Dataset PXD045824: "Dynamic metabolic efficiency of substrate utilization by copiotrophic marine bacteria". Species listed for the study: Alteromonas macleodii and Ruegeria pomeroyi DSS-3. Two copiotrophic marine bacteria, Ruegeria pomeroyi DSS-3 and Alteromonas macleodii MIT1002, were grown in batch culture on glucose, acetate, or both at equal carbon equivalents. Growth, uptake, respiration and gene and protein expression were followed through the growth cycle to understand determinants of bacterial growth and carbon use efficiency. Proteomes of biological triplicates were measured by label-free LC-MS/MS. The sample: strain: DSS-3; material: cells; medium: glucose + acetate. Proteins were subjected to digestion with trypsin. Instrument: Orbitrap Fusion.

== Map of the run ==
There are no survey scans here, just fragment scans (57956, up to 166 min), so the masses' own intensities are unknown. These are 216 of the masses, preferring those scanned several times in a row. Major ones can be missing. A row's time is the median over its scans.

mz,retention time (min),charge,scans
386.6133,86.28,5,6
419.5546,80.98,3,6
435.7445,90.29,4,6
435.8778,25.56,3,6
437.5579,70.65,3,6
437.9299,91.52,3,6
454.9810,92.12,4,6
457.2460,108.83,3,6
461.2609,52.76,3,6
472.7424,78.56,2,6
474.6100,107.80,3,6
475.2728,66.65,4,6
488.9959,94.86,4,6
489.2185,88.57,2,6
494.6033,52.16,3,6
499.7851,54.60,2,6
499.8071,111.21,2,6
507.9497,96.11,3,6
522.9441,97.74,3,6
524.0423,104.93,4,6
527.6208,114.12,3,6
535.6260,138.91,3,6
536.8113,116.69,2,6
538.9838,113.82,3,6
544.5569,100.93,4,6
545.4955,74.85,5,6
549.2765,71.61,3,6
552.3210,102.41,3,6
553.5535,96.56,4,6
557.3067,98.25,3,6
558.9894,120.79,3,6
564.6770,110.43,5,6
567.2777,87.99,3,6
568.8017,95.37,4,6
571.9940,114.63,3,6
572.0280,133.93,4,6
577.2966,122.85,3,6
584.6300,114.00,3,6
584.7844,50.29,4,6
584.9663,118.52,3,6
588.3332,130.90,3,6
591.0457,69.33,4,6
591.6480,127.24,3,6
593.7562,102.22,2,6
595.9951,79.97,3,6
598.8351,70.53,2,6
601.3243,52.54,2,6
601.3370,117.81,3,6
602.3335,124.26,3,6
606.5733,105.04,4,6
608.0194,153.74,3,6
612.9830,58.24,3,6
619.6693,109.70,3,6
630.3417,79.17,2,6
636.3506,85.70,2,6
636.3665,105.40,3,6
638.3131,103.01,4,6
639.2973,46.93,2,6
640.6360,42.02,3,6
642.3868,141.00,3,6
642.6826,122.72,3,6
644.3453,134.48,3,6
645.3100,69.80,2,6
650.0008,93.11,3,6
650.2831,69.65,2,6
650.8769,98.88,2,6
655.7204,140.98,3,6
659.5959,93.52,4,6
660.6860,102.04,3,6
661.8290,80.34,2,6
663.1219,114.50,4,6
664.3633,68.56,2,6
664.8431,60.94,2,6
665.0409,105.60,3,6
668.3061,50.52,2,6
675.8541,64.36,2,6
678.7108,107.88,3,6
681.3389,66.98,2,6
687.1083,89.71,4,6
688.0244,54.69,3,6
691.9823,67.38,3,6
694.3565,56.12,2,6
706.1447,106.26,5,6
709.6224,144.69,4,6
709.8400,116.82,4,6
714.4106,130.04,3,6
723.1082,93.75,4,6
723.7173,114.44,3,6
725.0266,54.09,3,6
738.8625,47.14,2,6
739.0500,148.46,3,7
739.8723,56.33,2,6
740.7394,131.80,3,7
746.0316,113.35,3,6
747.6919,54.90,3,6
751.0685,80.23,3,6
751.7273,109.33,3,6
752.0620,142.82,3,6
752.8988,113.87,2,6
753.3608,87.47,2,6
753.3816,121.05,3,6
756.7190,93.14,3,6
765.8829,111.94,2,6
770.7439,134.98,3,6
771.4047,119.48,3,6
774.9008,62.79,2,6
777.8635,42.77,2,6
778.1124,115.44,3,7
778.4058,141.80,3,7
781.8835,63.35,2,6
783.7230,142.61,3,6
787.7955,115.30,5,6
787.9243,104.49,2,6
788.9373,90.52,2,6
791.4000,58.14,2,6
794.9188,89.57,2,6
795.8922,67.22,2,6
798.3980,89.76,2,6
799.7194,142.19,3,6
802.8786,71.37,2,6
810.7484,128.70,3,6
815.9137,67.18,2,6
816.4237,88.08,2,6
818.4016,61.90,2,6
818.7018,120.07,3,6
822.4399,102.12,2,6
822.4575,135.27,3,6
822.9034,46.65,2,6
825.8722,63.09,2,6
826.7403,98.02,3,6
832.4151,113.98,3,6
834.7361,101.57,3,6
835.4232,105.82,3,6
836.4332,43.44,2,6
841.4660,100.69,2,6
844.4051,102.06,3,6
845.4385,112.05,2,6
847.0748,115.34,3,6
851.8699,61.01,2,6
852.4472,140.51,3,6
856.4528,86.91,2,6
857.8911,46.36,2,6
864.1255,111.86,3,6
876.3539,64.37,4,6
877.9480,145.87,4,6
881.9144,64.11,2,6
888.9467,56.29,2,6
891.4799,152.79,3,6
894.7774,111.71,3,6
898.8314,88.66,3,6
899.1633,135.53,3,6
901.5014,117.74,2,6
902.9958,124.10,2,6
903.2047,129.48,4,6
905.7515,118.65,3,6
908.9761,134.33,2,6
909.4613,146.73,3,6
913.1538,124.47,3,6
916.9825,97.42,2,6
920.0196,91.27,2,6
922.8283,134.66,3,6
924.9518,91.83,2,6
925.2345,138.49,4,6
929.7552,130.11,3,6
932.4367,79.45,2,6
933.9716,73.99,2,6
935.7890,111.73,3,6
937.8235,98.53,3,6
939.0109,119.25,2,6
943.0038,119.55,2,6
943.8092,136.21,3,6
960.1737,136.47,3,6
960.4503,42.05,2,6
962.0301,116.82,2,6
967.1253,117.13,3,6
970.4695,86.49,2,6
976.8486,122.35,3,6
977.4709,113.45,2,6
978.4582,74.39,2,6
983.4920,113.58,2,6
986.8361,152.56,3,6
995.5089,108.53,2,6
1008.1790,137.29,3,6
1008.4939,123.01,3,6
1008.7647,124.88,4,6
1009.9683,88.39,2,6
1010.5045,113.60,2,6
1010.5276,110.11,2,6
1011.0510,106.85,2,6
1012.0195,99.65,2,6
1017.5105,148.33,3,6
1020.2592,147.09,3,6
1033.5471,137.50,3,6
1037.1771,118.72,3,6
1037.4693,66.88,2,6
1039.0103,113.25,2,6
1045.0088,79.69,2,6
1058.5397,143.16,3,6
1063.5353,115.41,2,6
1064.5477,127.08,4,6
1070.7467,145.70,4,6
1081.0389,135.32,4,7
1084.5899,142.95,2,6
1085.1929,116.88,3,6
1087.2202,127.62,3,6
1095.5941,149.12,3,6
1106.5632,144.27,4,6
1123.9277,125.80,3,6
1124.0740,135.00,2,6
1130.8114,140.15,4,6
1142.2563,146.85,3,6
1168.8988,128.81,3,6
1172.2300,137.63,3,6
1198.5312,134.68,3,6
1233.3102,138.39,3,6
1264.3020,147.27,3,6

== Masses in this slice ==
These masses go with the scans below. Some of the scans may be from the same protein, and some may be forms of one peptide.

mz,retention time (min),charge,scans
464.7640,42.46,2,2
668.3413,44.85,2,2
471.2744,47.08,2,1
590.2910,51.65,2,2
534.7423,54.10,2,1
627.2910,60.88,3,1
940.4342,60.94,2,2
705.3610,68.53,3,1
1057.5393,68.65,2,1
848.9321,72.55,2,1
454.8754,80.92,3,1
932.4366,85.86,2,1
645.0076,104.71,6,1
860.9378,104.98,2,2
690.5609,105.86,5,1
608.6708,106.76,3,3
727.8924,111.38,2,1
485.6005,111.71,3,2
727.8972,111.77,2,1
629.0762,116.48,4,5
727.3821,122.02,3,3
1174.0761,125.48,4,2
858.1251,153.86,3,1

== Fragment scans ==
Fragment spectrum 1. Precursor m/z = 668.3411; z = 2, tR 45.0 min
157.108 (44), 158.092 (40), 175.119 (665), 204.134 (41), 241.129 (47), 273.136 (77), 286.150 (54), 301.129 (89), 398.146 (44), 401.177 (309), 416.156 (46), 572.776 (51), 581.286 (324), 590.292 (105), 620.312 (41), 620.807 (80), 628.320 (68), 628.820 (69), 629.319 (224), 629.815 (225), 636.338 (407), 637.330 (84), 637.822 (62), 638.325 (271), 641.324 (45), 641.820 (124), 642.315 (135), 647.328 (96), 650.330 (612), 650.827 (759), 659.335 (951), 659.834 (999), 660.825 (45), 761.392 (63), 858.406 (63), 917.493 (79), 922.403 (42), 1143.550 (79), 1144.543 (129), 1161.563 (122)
Call: REDGTAIRFDR - 90%
From: Large ribosomal subunit protein uL14 (rplN, Q5LW48)
Ions assigned: 659.834 (precursor-NH3(2+)); 659.335 (precursor-H2O(2+)); 175.119 (y1); 581.286 (b10(2+)); 401.177 (b3); 1144.543 (b10-NH3); 1161.563 (b10); 590.292 (y10(2+)); 1143.550 (b10-H2O); 917.493 (y8-H2O); 286.150 (b2); 572.776 (b10-NH3(2+)); 157.108 (y1-H2O); 158.092 (y1-NH3)

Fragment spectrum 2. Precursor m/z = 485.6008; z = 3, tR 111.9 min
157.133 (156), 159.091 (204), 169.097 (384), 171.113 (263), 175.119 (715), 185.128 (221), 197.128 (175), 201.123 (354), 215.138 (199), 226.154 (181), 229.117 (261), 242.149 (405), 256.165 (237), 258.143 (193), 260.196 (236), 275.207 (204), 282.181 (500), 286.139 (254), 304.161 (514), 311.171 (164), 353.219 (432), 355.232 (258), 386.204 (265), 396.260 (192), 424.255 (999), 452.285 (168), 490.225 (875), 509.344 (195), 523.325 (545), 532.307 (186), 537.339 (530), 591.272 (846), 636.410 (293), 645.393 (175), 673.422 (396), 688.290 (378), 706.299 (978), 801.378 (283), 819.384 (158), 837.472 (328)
Call: VPALAALLDTGEER - 99%
From: Acyl-homoserine-lactone synthase (SPO2287, Q5LR44)
Ions assigned: 424.255 (internal-PALAA); 706.299 (y6); 490.225 (y4); 591.272 (y5); 175.119 (y1); 523.325 (b6); 537.339 (internal-PALAAL); 304.161 (y2); 282.181 (internal-PAL); 353.219 (internal-PALA); 169.097 (internal-PA); 688.290 (y6-H2O); 201.123 (internal-LD-CO); 636.410 (b7); 801.378 (y7-H2O); 229.117 (internal-LD); 256.165 (internal-ALA); 185.128 (internal-AL); 197.128 (b2); 452.285 (b5); 819.384 (y7); 157.133 (internal-AL-CO)

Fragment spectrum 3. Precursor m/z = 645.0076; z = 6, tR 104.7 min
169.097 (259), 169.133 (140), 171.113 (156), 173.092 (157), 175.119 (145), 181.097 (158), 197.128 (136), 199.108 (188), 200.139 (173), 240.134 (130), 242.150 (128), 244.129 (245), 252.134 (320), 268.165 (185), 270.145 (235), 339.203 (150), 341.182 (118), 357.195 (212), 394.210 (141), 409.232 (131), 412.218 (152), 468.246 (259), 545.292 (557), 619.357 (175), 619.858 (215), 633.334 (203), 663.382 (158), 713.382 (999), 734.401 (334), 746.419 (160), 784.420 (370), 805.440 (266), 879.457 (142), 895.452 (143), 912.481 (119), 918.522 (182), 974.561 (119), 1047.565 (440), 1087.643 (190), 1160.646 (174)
Call: no peptide assigned

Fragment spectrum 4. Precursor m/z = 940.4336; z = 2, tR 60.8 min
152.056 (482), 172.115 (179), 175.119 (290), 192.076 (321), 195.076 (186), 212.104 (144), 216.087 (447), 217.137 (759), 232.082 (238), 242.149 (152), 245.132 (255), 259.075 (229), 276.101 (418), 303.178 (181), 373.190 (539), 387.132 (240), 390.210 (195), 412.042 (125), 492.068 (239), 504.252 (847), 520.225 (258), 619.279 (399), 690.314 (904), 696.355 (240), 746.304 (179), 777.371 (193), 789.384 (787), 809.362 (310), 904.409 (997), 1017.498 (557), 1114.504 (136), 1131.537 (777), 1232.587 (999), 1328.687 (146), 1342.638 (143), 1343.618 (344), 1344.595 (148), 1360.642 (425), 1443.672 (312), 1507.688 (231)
Call: MIQM[Oxidation]QTNLDVADNSGAR - 99%
From: Large ribosomal subunit protein uL14 (rplN, Q5LW48)
Ions assigned: 1232.587 (y12); 904.409 (y9); 690.314 (y7); 504.252 (y5); 789.384 (y8); 1131.537 (y11); 217.137 (a2); 1017.498 (y10); 373.190 (b3); 1360.642 (y13); 276.101 (internal-QM[Oxidation]); 619.279 (y6); 1343.618 (y13-NH3); 1443.672 (y14-CH4SO); 809.362 (y15-H2O(2+)); 175.119 (y1); 520.225 (b4); 245.132 (b2); 1507.688 (y14); 390.210 (y4); 303.178 (y3); 242.149 (internal-IQ); 1342.638 (y13-H2O); 1114.504 (y11-NH3)

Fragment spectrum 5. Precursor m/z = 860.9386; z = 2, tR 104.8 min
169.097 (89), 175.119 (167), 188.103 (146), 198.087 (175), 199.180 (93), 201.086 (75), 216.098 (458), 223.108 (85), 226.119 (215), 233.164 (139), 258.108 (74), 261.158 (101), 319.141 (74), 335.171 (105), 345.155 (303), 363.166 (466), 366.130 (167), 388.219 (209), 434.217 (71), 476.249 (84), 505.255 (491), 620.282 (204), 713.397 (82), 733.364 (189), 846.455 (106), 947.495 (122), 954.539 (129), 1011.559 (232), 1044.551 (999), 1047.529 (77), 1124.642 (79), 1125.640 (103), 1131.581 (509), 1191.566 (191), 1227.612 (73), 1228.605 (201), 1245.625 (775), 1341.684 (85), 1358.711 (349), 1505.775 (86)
Call: NTFLNSPTLLDAQMR - 99%
From: Methylenetetrahydrofolate--tRNA-(uracil-5-)-methyltransferase TrmFO (trmFO, Q5LST0)
Ions assigned: 1044.551 (y9); 1245.625 (y11); 1131.581 (y10); 505.255 (y4); 363.166 (b3); 216.098 (b2); 1358.711 (y12); 345.155 (b3-H2O); 620.282 (y5); 1228.605 (y11-NH3); 733.364 (y6); 198.087 (b2-H2O); 175.119 (y1); 188.103 (a2); 233.164 (internal-FL-CO); 947.495 (y8); 846.455 (y7); 335.171 (a3); 261.158 (internal-FL); 1505.775 (y13); 1341.684 (y12-NH3); 476.249 (b4); 1227.612 (y11-H2O); 434.217 (y3)
Probable co-eluting peptide: SYDVEIGPGLIAEAGAR (2+, m/z 859.44): 366.130 (b3); 954.539 (y10); 1011.559 (y11); 1124.642 (y12)

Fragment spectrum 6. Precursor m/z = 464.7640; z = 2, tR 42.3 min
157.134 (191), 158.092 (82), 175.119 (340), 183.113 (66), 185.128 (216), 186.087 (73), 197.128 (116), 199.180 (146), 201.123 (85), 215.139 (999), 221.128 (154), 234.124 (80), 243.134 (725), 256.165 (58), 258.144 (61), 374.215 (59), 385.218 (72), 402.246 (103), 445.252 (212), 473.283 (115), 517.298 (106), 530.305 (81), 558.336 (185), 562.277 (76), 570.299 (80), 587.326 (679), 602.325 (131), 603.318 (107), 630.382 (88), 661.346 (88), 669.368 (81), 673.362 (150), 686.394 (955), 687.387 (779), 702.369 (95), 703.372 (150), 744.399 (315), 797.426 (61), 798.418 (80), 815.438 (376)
Call: LAAAEIQGR - 98%
From: Methylenetetrahydrofolate--tRNA-(uracil-5-)-methyltransferase TrmFO (trmFO, Q5LST0)
Ions assigned: 815.438 (y8); 175.119 (y1); 744.399 (y7); 185.128 (b2); 157.134 (a2); 673.362 (y6); 602.325 (y5); 473.283 (y4); 158.092 (y1-NH3); 797.426 (y8-H2O); 256.165 (b3)
Probable co-eluting peptide: LEVGQQVR (2+, m/z 464.76): 243.134 (b2); 402.246 (y3); 530.305 (y4); 587.326 (y5); 686.394 (y6)

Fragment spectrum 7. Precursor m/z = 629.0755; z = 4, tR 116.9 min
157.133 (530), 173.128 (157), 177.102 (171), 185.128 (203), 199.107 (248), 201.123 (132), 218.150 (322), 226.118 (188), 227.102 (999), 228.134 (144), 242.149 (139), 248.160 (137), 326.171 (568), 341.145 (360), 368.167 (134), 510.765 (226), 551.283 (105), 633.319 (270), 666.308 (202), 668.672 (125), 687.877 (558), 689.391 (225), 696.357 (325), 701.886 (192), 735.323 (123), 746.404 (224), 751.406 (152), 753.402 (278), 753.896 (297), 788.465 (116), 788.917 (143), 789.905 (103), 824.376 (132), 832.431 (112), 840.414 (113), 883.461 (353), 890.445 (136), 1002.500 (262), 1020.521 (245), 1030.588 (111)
Call: ALPEVPQDSAMGALIHHITGGAEAK - 90%
From: Methylenetetrahydrofolate--tRNA-(uracil-5-)-methyltransferase TrmFO (trmFO, Q5LST0)
Ions assigned: 227.102 (internal-PE); 326.171 (internal-PEV); 687.877 (y14(2+)); 157.133 (a2); 341.145 (internal-PQD); 883.461 (y9); 218.150 (y2); 753.402 (y15(2+)); 633.319 (y7); 1002.500 (y20(2+)); 199.107 (internal-PE-CO); 1020.521 (y10); 510.765 (y10(2+)); 746.404 (y8); 185.128 (b2); 666.308 (internal-PEVPQD); 226.118 (internal-PQ); 788.917 (y16(2+)); 242.149 (internal-GAL); 201.123 (y2-NH3); 668.672 (y20(3+)); 832.431 (y17(2+)); 551.283 (internal-PEVPQ)

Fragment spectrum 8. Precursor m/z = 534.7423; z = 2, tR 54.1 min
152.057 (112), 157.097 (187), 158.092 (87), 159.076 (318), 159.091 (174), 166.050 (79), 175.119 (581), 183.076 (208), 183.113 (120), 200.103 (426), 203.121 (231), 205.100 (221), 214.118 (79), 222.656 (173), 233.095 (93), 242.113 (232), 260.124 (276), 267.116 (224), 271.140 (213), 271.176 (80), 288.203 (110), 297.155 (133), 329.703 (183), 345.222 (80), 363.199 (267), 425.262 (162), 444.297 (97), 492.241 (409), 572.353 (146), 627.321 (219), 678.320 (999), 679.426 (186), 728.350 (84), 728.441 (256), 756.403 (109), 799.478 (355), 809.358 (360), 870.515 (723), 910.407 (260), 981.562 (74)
Call: SATMWESTR - 99%
From: Acyl-homoserine-lactone synthase (SPO2287, Q5LR44)
Ions assigned: 678.320 (y5); 175.119 (y1); 492.241 (y4); 809.358 (y6); 159.076 (b2); 260.124 (b3); 363.199 (y3); 910.407 (y7); 242.113 (b3-H2O); 205.100 (internal-TM-CO); 159.091 (Imm-W); 233.095 (internal-TM); 158.092 (y1-NH3)

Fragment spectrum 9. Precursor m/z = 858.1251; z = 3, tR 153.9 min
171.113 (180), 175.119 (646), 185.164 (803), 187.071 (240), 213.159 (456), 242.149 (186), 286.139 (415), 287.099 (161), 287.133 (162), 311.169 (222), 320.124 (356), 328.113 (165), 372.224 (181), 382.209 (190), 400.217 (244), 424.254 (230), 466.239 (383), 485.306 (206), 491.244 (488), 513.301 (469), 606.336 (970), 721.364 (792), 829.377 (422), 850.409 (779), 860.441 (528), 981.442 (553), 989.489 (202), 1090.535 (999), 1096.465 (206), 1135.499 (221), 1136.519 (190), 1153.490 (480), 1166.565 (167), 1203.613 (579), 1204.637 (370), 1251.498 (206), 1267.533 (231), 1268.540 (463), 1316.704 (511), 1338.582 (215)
Call: no confident match
Several fragments fit a peptide of similar m/z: VIDGFMAQTGDVANGDMEDGFNIR (3+, m/z 858.05): 175.119 (y1); 213.159 (b2); 606.336 (y5); 721.364 (y6); 850.409 (y7); 981.442 (y8); 1153.490 (y10); 1267.533 (y11); 1338.582 (y12)

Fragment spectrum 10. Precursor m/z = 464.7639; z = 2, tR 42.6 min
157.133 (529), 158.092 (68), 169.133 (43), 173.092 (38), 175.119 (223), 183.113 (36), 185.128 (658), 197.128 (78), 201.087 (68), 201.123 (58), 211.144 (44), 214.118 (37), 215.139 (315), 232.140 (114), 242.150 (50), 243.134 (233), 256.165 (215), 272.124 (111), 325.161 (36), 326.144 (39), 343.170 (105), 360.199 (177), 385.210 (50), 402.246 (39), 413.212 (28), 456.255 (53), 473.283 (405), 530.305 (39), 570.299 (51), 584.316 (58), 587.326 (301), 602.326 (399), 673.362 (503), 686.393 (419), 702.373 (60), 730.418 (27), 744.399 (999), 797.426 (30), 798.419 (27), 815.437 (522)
The same precursor as scan 6 and at about the same time. Recurring here: that scan's b2, b3, y1, y4, y5, y6, y7 and y8.
Call: LAAAEIQGR - 99%
From: Methylenetetrahydrofolate--tRNA-(uracil-5-)-methyltransferase TrmFO (trmFO, Q5LST0)
Ions assigned: 744.399 (y7); 185.128 (b2); 157.133 (a2); 815.437 (y8); 673.362 (y6); 473.283 (y4); 602.326 (y5); 215.139 (internal-EI-CO); 243.134 (internal-EI); 175.119 (y1); 256.165 (b3); 360.199 (y3); 232.140 (y2); 272.124 (internal-AAE); 343.170 (y3-NH3); 201.087 (internal-AE); 158.092 (y1-NH3); 584.316 (y5-H2O); 456.255 (precursor-NH3(2+)); 385.210 (internal-AAEI); 242.150 (internal-IQ); 173.092 (internal-AE-CO); 214.118 (internal-AAA); 797.426 (y8-H2O)

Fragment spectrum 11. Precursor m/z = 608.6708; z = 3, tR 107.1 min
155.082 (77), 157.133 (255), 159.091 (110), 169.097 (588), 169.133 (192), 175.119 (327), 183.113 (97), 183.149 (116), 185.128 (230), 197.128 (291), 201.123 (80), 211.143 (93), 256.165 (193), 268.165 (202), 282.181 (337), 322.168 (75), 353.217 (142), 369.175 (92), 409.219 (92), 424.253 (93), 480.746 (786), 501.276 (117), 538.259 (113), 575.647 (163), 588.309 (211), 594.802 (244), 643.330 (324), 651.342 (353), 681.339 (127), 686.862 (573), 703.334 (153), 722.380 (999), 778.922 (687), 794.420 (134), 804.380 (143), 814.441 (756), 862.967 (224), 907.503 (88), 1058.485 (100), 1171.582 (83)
Call: VPALAALLDTGEERVNR - 99%
From: Acyl-homoserine-lactone synthase (SPO2287, Q5LR44)
Ions assigned: 722.380 (y13(2+)); 480.746 (y8(2+)); 814.441 (y15(2+)); 778.922 (y14(2+)); 169.097 (internal-PA); 686.862 (y12(2+)); 651.342 (y11(2+)); 282.181 (internal-PAL); 175.119 (y1); 197.128 (b2); 157.133 (internal-AL-CO); 594.802 (y10(2+)); 185.128 (internal-AL); 862.967 (y16(2+)); 268.165 (b3); 256.165 (internal-ALA); 169.133 (a2); 575.647 (y16(3+)); 353.217 (internal-PALA); 538.259 (y9(2+)); 1058.485 (y9-NH3); 424.253 (internal-PALAA)

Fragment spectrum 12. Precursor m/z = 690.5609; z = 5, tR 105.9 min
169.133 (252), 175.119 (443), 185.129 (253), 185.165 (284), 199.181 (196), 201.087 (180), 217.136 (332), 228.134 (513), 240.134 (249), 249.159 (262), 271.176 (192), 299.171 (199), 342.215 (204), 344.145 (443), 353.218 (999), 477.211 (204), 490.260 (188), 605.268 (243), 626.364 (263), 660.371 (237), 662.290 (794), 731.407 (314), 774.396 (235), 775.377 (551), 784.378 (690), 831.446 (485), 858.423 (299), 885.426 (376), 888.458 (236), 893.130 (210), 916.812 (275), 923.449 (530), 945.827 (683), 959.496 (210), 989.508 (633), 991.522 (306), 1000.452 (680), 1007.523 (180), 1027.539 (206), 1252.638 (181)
Call: AAGGLIMSAADAHRLPAGGALAVDRDPFAETVTAR - 60%
From: Methylenetetrahydrofolate--tRNA-(uracil-5-)-methyltransferase TrmFO (trmFO, Q5LST0), if the peptide is right
Ions assigned: 945.827 (y28(3+)); 989.508 (y29(3+)); 228.134 (internal-GGL); 175.119 (y1); 991.522 (y9); 916.812 (y27(3+)); 774.396 (y14(2+)); 893.130 (y26(3+)); 299.171 (internal-AGGL); 1007.523 (y20(2+))

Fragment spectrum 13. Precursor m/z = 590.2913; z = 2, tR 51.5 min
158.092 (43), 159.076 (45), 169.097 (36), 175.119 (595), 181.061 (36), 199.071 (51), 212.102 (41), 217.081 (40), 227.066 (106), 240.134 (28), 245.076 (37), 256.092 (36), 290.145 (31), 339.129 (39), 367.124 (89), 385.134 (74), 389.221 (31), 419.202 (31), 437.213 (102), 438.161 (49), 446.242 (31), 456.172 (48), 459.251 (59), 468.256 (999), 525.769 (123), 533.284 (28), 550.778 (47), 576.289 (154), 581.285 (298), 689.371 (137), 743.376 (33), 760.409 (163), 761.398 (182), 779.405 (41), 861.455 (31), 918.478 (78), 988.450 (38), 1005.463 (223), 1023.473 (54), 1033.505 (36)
Relative to scan 1, this peptide measures about 156.10 Da lighter. Shared peaks include that scan's y1. Shifted by that mass: that scan's b3 to 245.076 (b2 here), b10 to 1005.463 (b9 here).
Call: EDGTAIRFDR - 99%
From: Large ribosomal subunit protein uL14 (rplN, Q5LW48)
Ions assigned: 468.256 (y8(2+)); 175.119 (y1); 581.285 (precursor-H2O(2+)); 1005.463 (b9); 760.409 (y6-NH3); 576.289 (y4-NH3); 689.371 (y5-NH3); 525.769 (y9(2+)); 227.066 (b2-H2O); 437.213 (y3); 918.478 (y8-NH3); 385.134 (b4-H2O); 459.251 (y8-H2O(2+)); 456.172 (b5-H2O); 159.076 (internal-GT); 158.092 (y1-NH3); 217.081 (a2); 245.076 (b2); 1033.505 (y9-NH3); 419.202 (y3-H2O); 290.145 (y2); 389.221 (y6(2+)); 861.455 (y7-NH3)

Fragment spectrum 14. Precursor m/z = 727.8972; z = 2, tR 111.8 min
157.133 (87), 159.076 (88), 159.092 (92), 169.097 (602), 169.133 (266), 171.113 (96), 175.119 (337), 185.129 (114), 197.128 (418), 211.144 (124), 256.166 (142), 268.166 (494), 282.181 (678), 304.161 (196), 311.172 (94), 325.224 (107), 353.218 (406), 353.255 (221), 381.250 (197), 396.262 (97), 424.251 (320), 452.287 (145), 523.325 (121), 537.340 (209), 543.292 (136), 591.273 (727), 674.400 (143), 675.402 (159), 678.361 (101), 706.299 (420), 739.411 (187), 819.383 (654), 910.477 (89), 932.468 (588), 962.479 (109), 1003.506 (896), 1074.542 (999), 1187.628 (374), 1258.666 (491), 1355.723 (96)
Same neutral mass as scan 2, at another charge and at about the same time. The peaks in common include scan 2's b2, b5, b6, y1, y2, y5, y6 and y7.
Call: VPALAALLDTGEER - 99%
From: Acyl-homoserine-lactone synthase (SPO2287, Q5LR44)
Ions assigned: 1074.542 (y10); 1003.506 (y9); 591.273 (y5); 282.181 (internal-PAL); 819.383 (y7); 169.097 (internal-PA); 932.468 (y8); 268.166 (b3); 1258.666 (y12); 706.299 (y6); 197.128 (b2); 353.218 (internal-PALA); 1187.628 (y11); 175.119 (y1); 169.133 (a2); 353.255 (a4); 537.340 (internal-PALAAL); 381.250 (b4); 304.161 (y2); 452.287 (b5); 256.166 (internal-ALA); 523.325 (b6); 185.129 (internal-AL); 678.361 (y13(2+)); 1355.723 (y13); 159.076 (internal-TG); 157.133 (internal-AL-CO)

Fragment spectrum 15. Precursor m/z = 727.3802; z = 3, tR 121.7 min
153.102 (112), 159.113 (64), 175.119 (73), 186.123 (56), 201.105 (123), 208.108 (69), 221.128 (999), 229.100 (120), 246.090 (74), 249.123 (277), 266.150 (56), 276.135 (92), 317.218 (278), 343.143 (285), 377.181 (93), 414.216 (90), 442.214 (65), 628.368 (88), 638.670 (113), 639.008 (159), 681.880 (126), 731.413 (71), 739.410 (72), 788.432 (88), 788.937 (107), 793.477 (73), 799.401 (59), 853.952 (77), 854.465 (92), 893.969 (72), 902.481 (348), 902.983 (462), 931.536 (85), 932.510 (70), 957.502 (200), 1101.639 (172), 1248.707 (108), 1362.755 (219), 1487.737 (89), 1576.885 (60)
Call: TFQPMNVNFGLFRPVDGLK - 99%
From: Methylenetetrahydrofolate--tRNA-(uracil-5-)-methyltransferase TrmFO (trmFO, Q5LST0)
Ions assigned: 221.128 (a2); 902.983 (y16(2+) iso1); 902.481 (y16(2+)); 343.143 (internal-PMN); 317.218 (y3); 249.123 (b2); 1362.755 (y12); 957.502 (y17-H2O(2+)); 1101.639 (y10); 681.880 (y12(2+)); 201.105 (internal-PM-CO); 229.100 (internal-PM); 1248.707 (y11); 788.937 (y14(2+) iso1); 377.181 (b3); 276.135 (internal-FQ); 628.368 (y6); 788.432 (y14(2+)); 931.536 (y8); 853.952 (y15(2+)); 246.090 (internal-MN); 893.969 (y16-NH3(2+)); 731.413 (y13(2+)); 442.214 (internal-PMNV); 159.113 (y3(2+))

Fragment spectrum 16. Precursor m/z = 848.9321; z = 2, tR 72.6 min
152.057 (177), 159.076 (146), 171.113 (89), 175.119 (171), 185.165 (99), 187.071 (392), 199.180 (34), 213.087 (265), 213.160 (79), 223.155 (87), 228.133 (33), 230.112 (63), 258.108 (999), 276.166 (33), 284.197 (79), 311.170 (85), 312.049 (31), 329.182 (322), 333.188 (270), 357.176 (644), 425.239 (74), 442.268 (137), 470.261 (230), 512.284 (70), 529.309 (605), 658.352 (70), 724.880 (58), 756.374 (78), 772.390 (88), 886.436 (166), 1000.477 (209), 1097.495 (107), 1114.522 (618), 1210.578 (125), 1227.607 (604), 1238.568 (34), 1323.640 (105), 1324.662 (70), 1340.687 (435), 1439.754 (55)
Call: N[Deamidated]AAVILNNNNEPVGTR - 98%
From: Large ribosomal subunit protein uL14 (rplN, Q5LW48)
Ions assigned: 258.108 (b3); 357.176 (b4); 1114.522 (y10); 529.309 (y5); 1227.607 (y11); 1340.687 (y12); 187.071 (b2); 329.182 (a4); 333.188 (y3); 470.261 (b5); 1000.477 (y9); 175.119 (y1); 886.436 (y8); 159.076 (a2); 442.268 (a5); 1210.578 (y11-NH3); 1097.495 (y10-NH3); 185.165 (internal-VI-CO); 171.113 (internal-AV); 772.390 (y7); 213.160 (internal-VI); 284.197 (internal-AVI); 658.352 (y6); 512.284 (y5-NH3); 230.112 (a3); 1439.754 (y13); 276.166 (y2); 228.133 (internal-LN)

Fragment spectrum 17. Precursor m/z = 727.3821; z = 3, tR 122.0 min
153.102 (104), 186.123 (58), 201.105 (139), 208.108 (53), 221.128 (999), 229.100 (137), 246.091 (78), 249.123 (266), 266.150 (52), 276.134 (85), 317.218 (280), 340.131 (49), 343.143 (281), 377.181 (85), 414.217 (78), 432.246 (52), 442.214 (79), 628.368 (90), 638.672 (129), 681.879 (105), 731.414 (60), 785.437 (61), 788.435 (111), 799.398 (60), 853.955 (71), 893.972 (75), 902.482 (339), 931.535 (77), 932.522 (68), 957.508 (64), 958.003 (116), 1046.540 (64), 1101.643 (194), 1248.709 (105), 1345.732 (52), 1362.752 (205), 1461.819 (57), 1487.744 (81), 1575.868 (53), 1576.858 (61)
Same precursor as scan 15 and at about the same time. Shared peaks include scan 15's y10, y11, y12, y12(2+), y13(2+), y14(2+), y15(2+) and y16(2+).
Call: TFQPMNVNFGLFRPVDGLK - 99%
From: Methylenetetrahydrofolate--tRNA-(uracil-5-)-methyltransferase TrmFO (trmFO, Q5LST0)
Ions assigned: 221.128 (a2); 902.482 (y16(2+)); 343.143 (internal-PMN); 317.218 (y3); 249.123 (b2); 1362.752 (y12); 1101.643 (y10); 201.105 (internal-PM-CO); 229.100 (internal-PM); 958.003 (y17-NH3(2+)); 788.435 (y14(2+)); 1248.709 (y11); 681.879 (y12(2+)); 628.368 (y6); 276.134 (internal-FQ); 377.181 (b3); 442.214 (internal-PMNV); 246.091 (internal-MN); 931.535 (y8); 893.972 (y16-NH3(2+)); 853.955 (y15(2+)); 957.508 (y17-H2O(2+)); 731.414 (y13(2+)); 1461.819 (y13); 1575.868 (y14); 432.246 (y4); 1345.732 (y12-NH3)

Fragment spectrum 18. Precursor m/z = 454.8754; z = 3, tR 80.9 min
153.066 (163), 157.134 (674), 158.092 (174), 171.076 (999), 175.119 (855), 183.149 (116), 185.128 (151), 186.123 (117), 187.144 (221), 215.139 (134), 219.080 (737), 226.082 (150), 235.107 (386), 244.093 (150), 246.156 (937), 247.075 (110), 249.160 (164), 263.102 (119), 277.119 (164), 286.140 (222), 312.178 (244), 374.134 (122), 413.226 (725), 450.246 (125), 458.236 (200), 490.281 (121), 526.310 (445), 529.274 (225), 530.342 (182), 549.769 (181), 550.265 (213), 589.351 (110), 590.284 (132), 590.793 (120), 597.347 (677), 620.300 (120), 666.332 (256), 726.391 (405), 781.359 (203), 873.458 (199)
Call: DMQDFEALTHR - 99%
From: Transcriptional regulator, AsnC family (SPO2189, Q5LRE1)
Ions assigned: 175.119 (y1); 219.080 (a2); 413.226 (y3); 597.347 (y5); 526.310 (y4); 726.391 (y6); 235.107 (internal-DF-CO); 312.178 (y2); 187.144 (internal-LT-CO); 550.265 (y9-NH3(2+)); 873.458 (y7); 549.769 (y9-H2O(2+)); 158.092 (y1-NH3); 277.119 (internal-FE); 244.093 (internal-QD); 215.139 (internal-LT); 263.102 (internal-DF); 247.075 (b2)
Probable co-eluting peptide: ALGDLLDHAPDAR (3+, m/z 455.24): 185.128 (b2); 246.156 (y2); 458.236 (y4); 529.274 (y5); 666.332 (y6); 781.359 (y7)

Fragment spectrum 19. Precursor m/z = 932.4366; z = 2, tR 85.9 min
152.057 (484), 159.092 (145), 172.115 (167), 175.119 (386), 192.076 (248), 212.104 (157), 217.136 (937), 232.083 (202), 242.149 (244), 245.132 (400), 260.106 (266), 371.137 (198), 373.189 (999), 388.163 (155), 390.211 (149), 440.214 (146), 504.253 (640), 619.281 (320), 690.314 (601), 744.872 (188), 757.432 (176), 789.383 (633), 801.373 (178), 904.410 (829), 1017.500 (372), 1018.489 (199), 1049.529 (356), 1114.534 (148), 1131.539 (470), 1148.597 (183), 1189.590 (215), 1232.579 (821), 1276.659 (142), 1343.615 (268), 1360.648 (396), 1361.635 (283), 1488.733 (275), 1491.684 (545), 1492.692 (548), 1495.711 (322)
Against scan 4, the neutral mass is about 15.99 Da lighter. Recurring here: that scan's y5, y6, y7, y8, y9, y10, y11 and y12. Moved by the same mass: scan 4's y14 to 1491.684.
Call: MIQMQTNLDVADNSGAR - 99%
From: Large ribosomal subunit protein uL14 (rplN, Q5LW48)
Ions assigned: 373.189 (b3); 217.136 (a2); 904.410 (y9); 1232.579 (y12); 504.253 (y5); 789.383 (y8); 690.314 (y7); 1492.692 (y14 iso1); 1491.684 (y14); 1131.539 (y11); 245.132 (b2); 175.119 (y1); 1017.500 (y10); 619.281 (y6); 260.106 (internal-QM); 242.149 (internal-IQ); 801.373 (y15-H2O(2+)); 388.163 (internal-QMQ); 390.211 (y4)

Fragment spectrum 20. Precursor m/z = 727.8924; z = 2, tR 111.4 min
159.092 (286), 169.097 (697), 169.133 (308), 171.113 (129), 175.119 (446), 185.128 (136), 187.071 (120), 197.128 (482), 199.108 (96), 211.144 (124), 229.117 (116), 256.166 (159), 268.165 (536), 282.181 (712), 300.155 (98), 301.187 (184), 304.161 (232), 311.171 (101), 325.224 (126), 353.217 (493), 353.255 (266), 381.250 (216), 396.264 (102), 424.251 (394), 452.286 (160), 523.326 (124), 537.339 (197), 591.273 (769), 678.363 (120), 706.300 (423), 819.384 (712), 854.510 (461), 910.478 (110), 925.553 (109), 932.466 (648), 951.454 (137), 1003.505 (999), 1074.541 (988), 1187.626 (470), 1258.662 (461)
Same precursor as scan 14 and at about the same time. The peaks in common include that scan's y6, y7, y8, y9, y10, y11, y12 and y13(2+).
Call: VPALAALLDTGEER - 99%
From: Acyl-homoserine-lactone synthase (SPO2287, Q5LR44)
Ions assigned: 1003.505 (y9); 1074.541 (y10); 591.273 (y5); 282.181 (internal-PAL); 819.384 (y7); 169.097 (internal-PA); 932.466 (y8); 268.165 (b3); 353.217 (internal-PALA); 197.128 (b2); 1187.626 (y11); 1258.662 (y12); 175.119 (y1); 706.300 (y6); 169.133 (a2); 353.255 (a4); 304.161 (y2); 381.250 (b4); 537.339 (internal-PALAAL); 452.286 (b5); 256.166 (internal-ALA); 185.128 (internal-AL); 523.326 (b6); 187.071 (internal-GE); 678.363 (y13(2+)); 229.117 (internal-LD)

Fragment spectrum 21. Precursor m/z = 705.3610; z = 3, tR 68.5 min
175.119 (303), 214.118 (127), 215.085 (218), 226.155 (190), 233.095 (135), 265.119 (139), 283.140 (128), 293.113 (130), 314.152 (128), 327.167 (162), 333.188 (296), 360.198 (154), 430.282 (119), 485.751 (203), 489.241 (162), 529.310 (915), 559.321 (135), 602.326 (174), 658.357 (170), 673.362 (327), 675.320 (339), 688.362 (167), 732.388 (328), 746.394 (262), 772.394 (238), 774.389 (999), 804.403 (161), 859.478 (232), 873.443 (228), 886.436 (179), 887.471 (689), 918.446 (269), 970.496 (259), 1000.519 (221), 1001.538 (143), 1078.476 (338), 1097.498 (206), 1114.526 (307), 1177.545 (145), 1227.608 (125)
Relative to scan 16, this peptide measures about 417.21 Da heavier. Recurring here: that scan's y1, y3, y5, y6, y7, y8, y10 and y11. Moved by the same mass: that scan's b3 to 675.320 (b6 here), b4 to 774.389 (b7 here), b5 to 887.471 (b8 here).
Call: FDRNAAVILNNNNEPVGTR - 99%
From: Large ribosomal subunit protein uL14 (rplN, Q5LW48)
Ions assigned: 774.389 (b7); 529.310 (y5); 887.471 (b8); 675.320 (b6); 1114.526 (y10); 175.119 (y1); 333.188 (y3); 746.394 (a7); 772.394 (y7); 859.478 (a8); 1097.498 (y10-NH3); 886.436 (y8); 658.357 (y6); 1227.608 (y11)
Probable co-eluting peptide: MTVC[Carbamidomethyl]NMAIEGGAR (2+, m/z 705.32): 233.095 (b2); 360.198 (y4); 489.241 (y5); 602.326 (y6); 673.362 (y7); 804.403 (y8); 918.446 (y9); 1078.476 (y10); 1177.545 (y11)

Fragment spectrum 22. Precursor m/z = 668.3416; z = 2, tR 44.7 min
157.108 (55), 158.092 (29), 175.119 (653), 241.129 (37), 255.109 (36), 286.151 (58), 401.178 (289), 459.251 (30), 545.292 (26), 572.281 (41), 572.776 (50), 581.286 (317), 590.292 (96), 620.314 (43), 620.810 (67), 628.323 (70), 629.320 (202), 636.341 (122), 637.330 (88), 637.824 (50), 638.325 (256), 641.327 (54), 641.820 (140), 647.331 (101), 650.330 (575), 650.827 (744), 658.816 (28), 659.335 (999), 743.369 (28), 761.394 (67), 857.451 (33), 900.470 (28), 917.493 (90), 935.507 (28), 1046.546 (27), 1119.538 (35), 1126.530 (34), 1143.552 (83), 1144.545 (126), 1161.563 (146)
The same precursor as scan 1 and at about the same time. Shared peaks include scan 1's b2, b3, b10, b10(2+), y1 and y10(2+).
Call: REDGTAIRFDR - 99%
From: Large ribosomal subunit protein uL14 (rplN, Q5LW48)
Ions assigned: 659.335 (precursor-H2O(2+)); 175.119 (y1); 581.286 (b10(2+)); 401.178 (b3); 1161.563 (b10); 1144.545 (b10-NH3); 590.292 (y10(2+)); 917.493 (y8-H2O); 1143.552 (b10-H2O); 286.151 (b2); 157.108 (y1-H2O); 572.776 (b10-NH3(2+)); 572.281 (b10-H2O(2+)); 459.251 (y8-H2O(2+)); 158.092 (y1-NH3); 935.507 (y8); 743.369 (b7); 1046.546 (b9)

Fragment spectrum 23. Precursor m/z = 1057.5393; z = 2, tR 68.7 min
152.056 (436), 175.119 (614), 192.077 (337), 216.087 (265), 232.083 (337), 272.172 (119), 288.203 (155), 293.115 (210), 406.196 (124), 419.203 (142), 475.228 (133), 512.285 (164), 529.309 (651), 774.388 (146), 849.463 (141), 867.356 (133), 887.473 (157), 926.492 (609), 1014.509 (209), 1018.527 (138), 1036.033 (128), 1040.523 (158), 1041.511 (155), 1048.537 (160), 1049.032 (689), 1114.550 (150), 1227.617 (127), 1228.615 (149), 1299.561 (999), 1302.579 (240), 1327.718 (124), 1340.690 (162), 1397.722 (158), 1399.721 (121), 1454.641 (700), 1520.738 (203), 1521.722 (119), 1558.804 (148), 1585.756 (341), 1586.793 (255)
The same neutral mass as scan 21, at another charge and at about the same time. Shared peaks include that scan's b7, b8, y1, y5 and y11.
Call: FDRNAAVILNNNNEPVGTR - 90%
From: Large ribosomal subunit protein uL14 (rplN, Q5LW48)
Ions assigned: 1049.032 (precursor-NH3(2+)); 529.309 (y5); 175.119 (y1); 926.492 (y17(2+)); 512.285 (y5-NH3); 1340.690 (y12); 1048.537 (precursor-H2O(2+)); 887.473 (b8); 1228.615 (y11 iso1); 774.388 (b7); 419.203 (b3); 1227.617 (y11)

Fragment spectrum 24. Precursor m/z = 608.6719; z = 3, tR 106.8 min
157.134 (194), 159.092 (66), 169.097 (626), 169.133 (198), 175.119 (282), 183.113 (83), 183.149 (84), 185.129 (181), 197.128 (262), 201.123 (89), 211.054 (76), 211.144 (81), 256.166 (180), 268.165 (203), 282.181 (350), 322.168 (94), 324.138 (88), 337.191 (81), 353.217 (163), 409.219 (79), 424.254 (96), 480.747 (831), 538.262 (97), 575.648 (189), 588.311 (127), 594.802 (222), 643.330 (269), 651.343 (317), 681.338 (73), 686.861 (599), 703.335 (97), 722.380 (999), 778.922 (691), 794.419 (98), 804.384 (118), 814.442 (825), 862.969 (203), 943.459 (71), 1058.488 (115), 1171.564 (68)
The same precursor as scan 11 and at about the same time. The peaks in common include scan 11's y10(2+), y11(2+), y12(2+), y13(2+), y14(2+), y15(2+), y16(2+) and y16(3+).
Call: VPALAALLDTGEERVNR - 99%
From: Acyl-homoserine-lactone synthase (SPO2287, Q5LR44)
Ions assigned: 722.380 (y13(2+)); 480.747 (y8(2+)); 814.442 (y15(2+)); 778.922 (y14(2+)); 169.097 (internal-PA); 686.861 (y12(2+)); 282.181 (internal-PAL); 651.343 (y11(2+)); 175.119 (y1); 197.128 (b2); 594.802 (y10(2+)); 268.165 (b3); 862.969 (y16(2+)); 169.133 (a2); 157.134 (internal-AL-CO); 575.648 (y16(3+)); 185.129 (internal-AL); 256.166 (internal-ALA); 353.217 (internal-PALA); 1058.488 (y9-NH3); 538.262 (y9(2+)); 424.254 (internal-PALAA); 337.191 (y5(2+)); 943.459 (y8-NH3); 1171.564 (y10-NH3)

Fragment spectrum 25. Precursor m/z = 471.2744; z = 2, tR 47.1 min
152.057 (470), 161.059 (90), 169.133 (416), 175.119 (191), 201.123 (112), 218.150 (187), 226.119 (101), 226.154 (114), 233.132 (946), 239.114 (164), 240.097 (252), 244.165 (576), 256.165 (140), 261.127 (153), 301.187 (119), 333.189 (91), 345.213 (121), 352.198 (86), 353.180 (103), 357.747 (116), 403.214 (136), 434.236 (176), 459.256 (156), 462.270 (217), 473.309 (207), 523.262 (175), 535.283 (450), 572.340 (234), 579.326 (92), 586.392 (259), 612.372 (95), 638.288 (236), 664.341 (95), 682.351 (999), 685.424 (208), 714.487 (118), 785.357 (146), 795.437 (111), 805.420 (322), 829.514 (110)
Call: QQLLNTPK - 99%
From: Acyl-homoserine-lactone synthase (SPO2287, Q5LR44)
Ions assigned: 244.165 (y2); 240.097 (b2-NH3); 572.340 (y5); 462.270 (precursor-H2O(2+)); 685.424 (y6); 239.114 (b2-H2O); 459.256 (y4); 345.213 (y3); 226.154 (y2-H2O); 795.437 (b7); 353.180 (b3-NH3); 579.326 (b5-H2O); 352.198 (b3-H2O)
Probable co-eluting peptide: M[Oxidation]IFTTTGR (2+, m/z 471.74): 175.119 (y1); 261.127 (b2); 333.189 (y3); 434.236 (y4); 535.283 (y5); 682.351 (y6)

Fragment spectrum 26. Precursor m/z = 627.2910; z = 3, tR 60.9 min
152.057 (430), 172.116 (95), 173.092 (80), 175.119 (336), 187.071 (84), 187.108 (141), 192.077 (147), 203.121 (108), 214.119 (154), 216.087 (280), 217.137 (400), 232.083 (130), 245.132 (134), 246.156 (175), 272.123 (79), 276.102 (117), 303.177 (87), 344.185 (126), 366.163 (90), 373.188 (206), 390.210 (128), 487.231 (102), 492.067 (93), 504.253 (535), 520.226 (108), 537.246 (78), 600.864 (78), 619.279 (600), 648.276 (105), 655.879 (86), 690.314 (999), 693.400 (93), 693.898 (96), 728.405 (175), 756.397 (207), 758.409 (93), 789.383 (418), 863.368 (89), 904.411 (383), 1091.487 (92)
The same neutral mass as scan 4, in a different charge state and at about the same time. The peaks in common include scan 4's y1, y3, y4, y5, y6, y7, y8 and y9.
Call: MIQM[Oxidation]QTNLDVADNSGAR - 99%
From: Large ribosomal subunit protein uL14 (rplN, Q5LW48)
Ions assigned: 690.314 (y7); 619.279 (y6); 504.253 (y5); 789.383 (y8); 217.137 (a2); 904.411 (y9); 175.119 (y1); 373.188 (b3); 246.156 (y2); 245.132 (b2); 390.210 (y4); 276.102 (internal-QM[Oxidation]); 520.226 (b4); 648.276 (b5); 487.231 (y5-NH3); 1091.487 (b9); 863.368 (b7); 303.177 (y3); 187.071 (internal-AD)

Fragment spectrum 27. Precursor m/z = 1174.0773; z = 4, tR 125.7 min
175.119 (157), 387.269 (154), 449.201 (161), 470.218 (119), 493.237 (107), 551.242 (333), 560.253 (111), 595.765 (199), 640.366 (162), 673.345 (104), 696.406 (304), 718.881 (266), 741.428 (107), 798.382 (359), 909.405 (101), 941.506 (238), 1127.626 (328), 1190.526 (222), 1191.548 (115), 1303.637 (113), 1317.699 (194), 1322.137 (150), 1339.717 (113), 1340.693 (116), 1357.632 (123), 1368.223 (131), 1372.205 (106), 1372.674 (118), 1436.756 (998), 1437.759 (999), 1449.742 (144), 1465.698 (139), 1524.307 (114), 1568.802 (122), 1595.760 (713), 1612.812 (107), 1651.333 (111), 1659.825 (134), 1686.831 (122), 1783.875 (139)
Call: no confident match

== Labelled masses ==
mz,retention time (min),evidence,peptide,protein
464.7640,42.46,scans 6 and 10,LAAAEIQGR,trmFO
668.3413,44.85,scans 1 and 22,REDGTAIRFDR,rplN
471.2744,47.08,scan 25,QQLLNTPK,Acyl-homoserine-lactone synthase (Q5LR44)
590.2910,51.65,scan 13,EDGTAIRFDR,rplN
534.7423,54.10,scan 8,SATMWESTR,Acyl-homoserine-lactone synthase (Q5LR44)
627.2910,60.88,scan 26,MIQM[Oxidation]QTNLDVADNSGAR,rplN
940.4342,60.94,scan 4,MIQM[Oxidation]QTNLDVADNSGAR,rplN
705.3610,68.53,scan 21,FDRNAAVILNNNNEPVGTR,rplN
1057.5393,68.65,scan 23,FDRNAAVILNNNNEPVGTR,rplN
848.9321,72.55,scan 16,N[Deamidated]AAVILNNNNEPVGTR,rplN
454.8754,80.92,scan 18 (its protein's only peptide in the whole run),DMQDFEALTHR,"Transcriptional regulator, AsnC family (Q5LRE1) (rests on one peptide)"
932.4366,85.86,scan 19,MIQMQTNLDVADNSGAR,rplN
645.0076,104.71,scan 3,unknown,-
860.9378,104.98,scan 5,NTFLNSPTLLDAQMR,trmFO
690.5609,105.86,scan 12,AAGGLIMSAADAHRLPAGGALAVDRDPFAETVTAR (uncertain),"trmFO, if the peptide is right"
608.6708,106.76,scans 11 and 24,VPALAALLDTGEERVNR,Acyl-homoserine-lactone synthase (Q5LR44)
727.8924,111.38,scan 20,VPALAALLDTGEER,Acyl-homoserine-lactone synthase (Q5LR44)
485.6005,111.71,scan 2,VPALAALLDTGEER,Acyl-homoserine-lactone synthase (Q5LR44)
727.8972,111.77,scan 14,VPALAALLDTGEER,Acyl-homoserine-lactone synthase (Q5LR44)
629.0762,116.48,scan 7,ALPEVPQDSAMGALIHHITGGAEAK,trmFO
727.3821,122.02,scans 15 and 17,TFQPMNVNFGLFRPVDGLK,trmFO
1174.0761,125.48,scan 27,unknown,-
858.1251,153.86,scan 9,unknown,-

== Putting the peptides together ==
- Scans 1, 4, 13, 16, 19, 21, 22, 23 and 26: 5 peptides of Large ribosomal subunit protein uL14 (rplN, Q5LW48). These scans cover residues 1-17 and 71-97 of its 122 residues.
- Scans 2, 8, 11, 14, 20, 24 and 25: 4 peptides of Acyl-homoserine-lactone synthase (SPO2287, Q5LR44). These scans cover residues 95-103, 175-191 and 273-280 of its 286 residues.
- Scans 5, 6, 7, 10, 15 and 17: 4 peptides of Methylenetetrahydrofolate--tRNA-(uracil-5-)-methyltransferase TrmFO (trmFO, Q5LST0). These scans cover residues 320-334 and 366-418 of its 449 residues. Scan 12 may belong here too.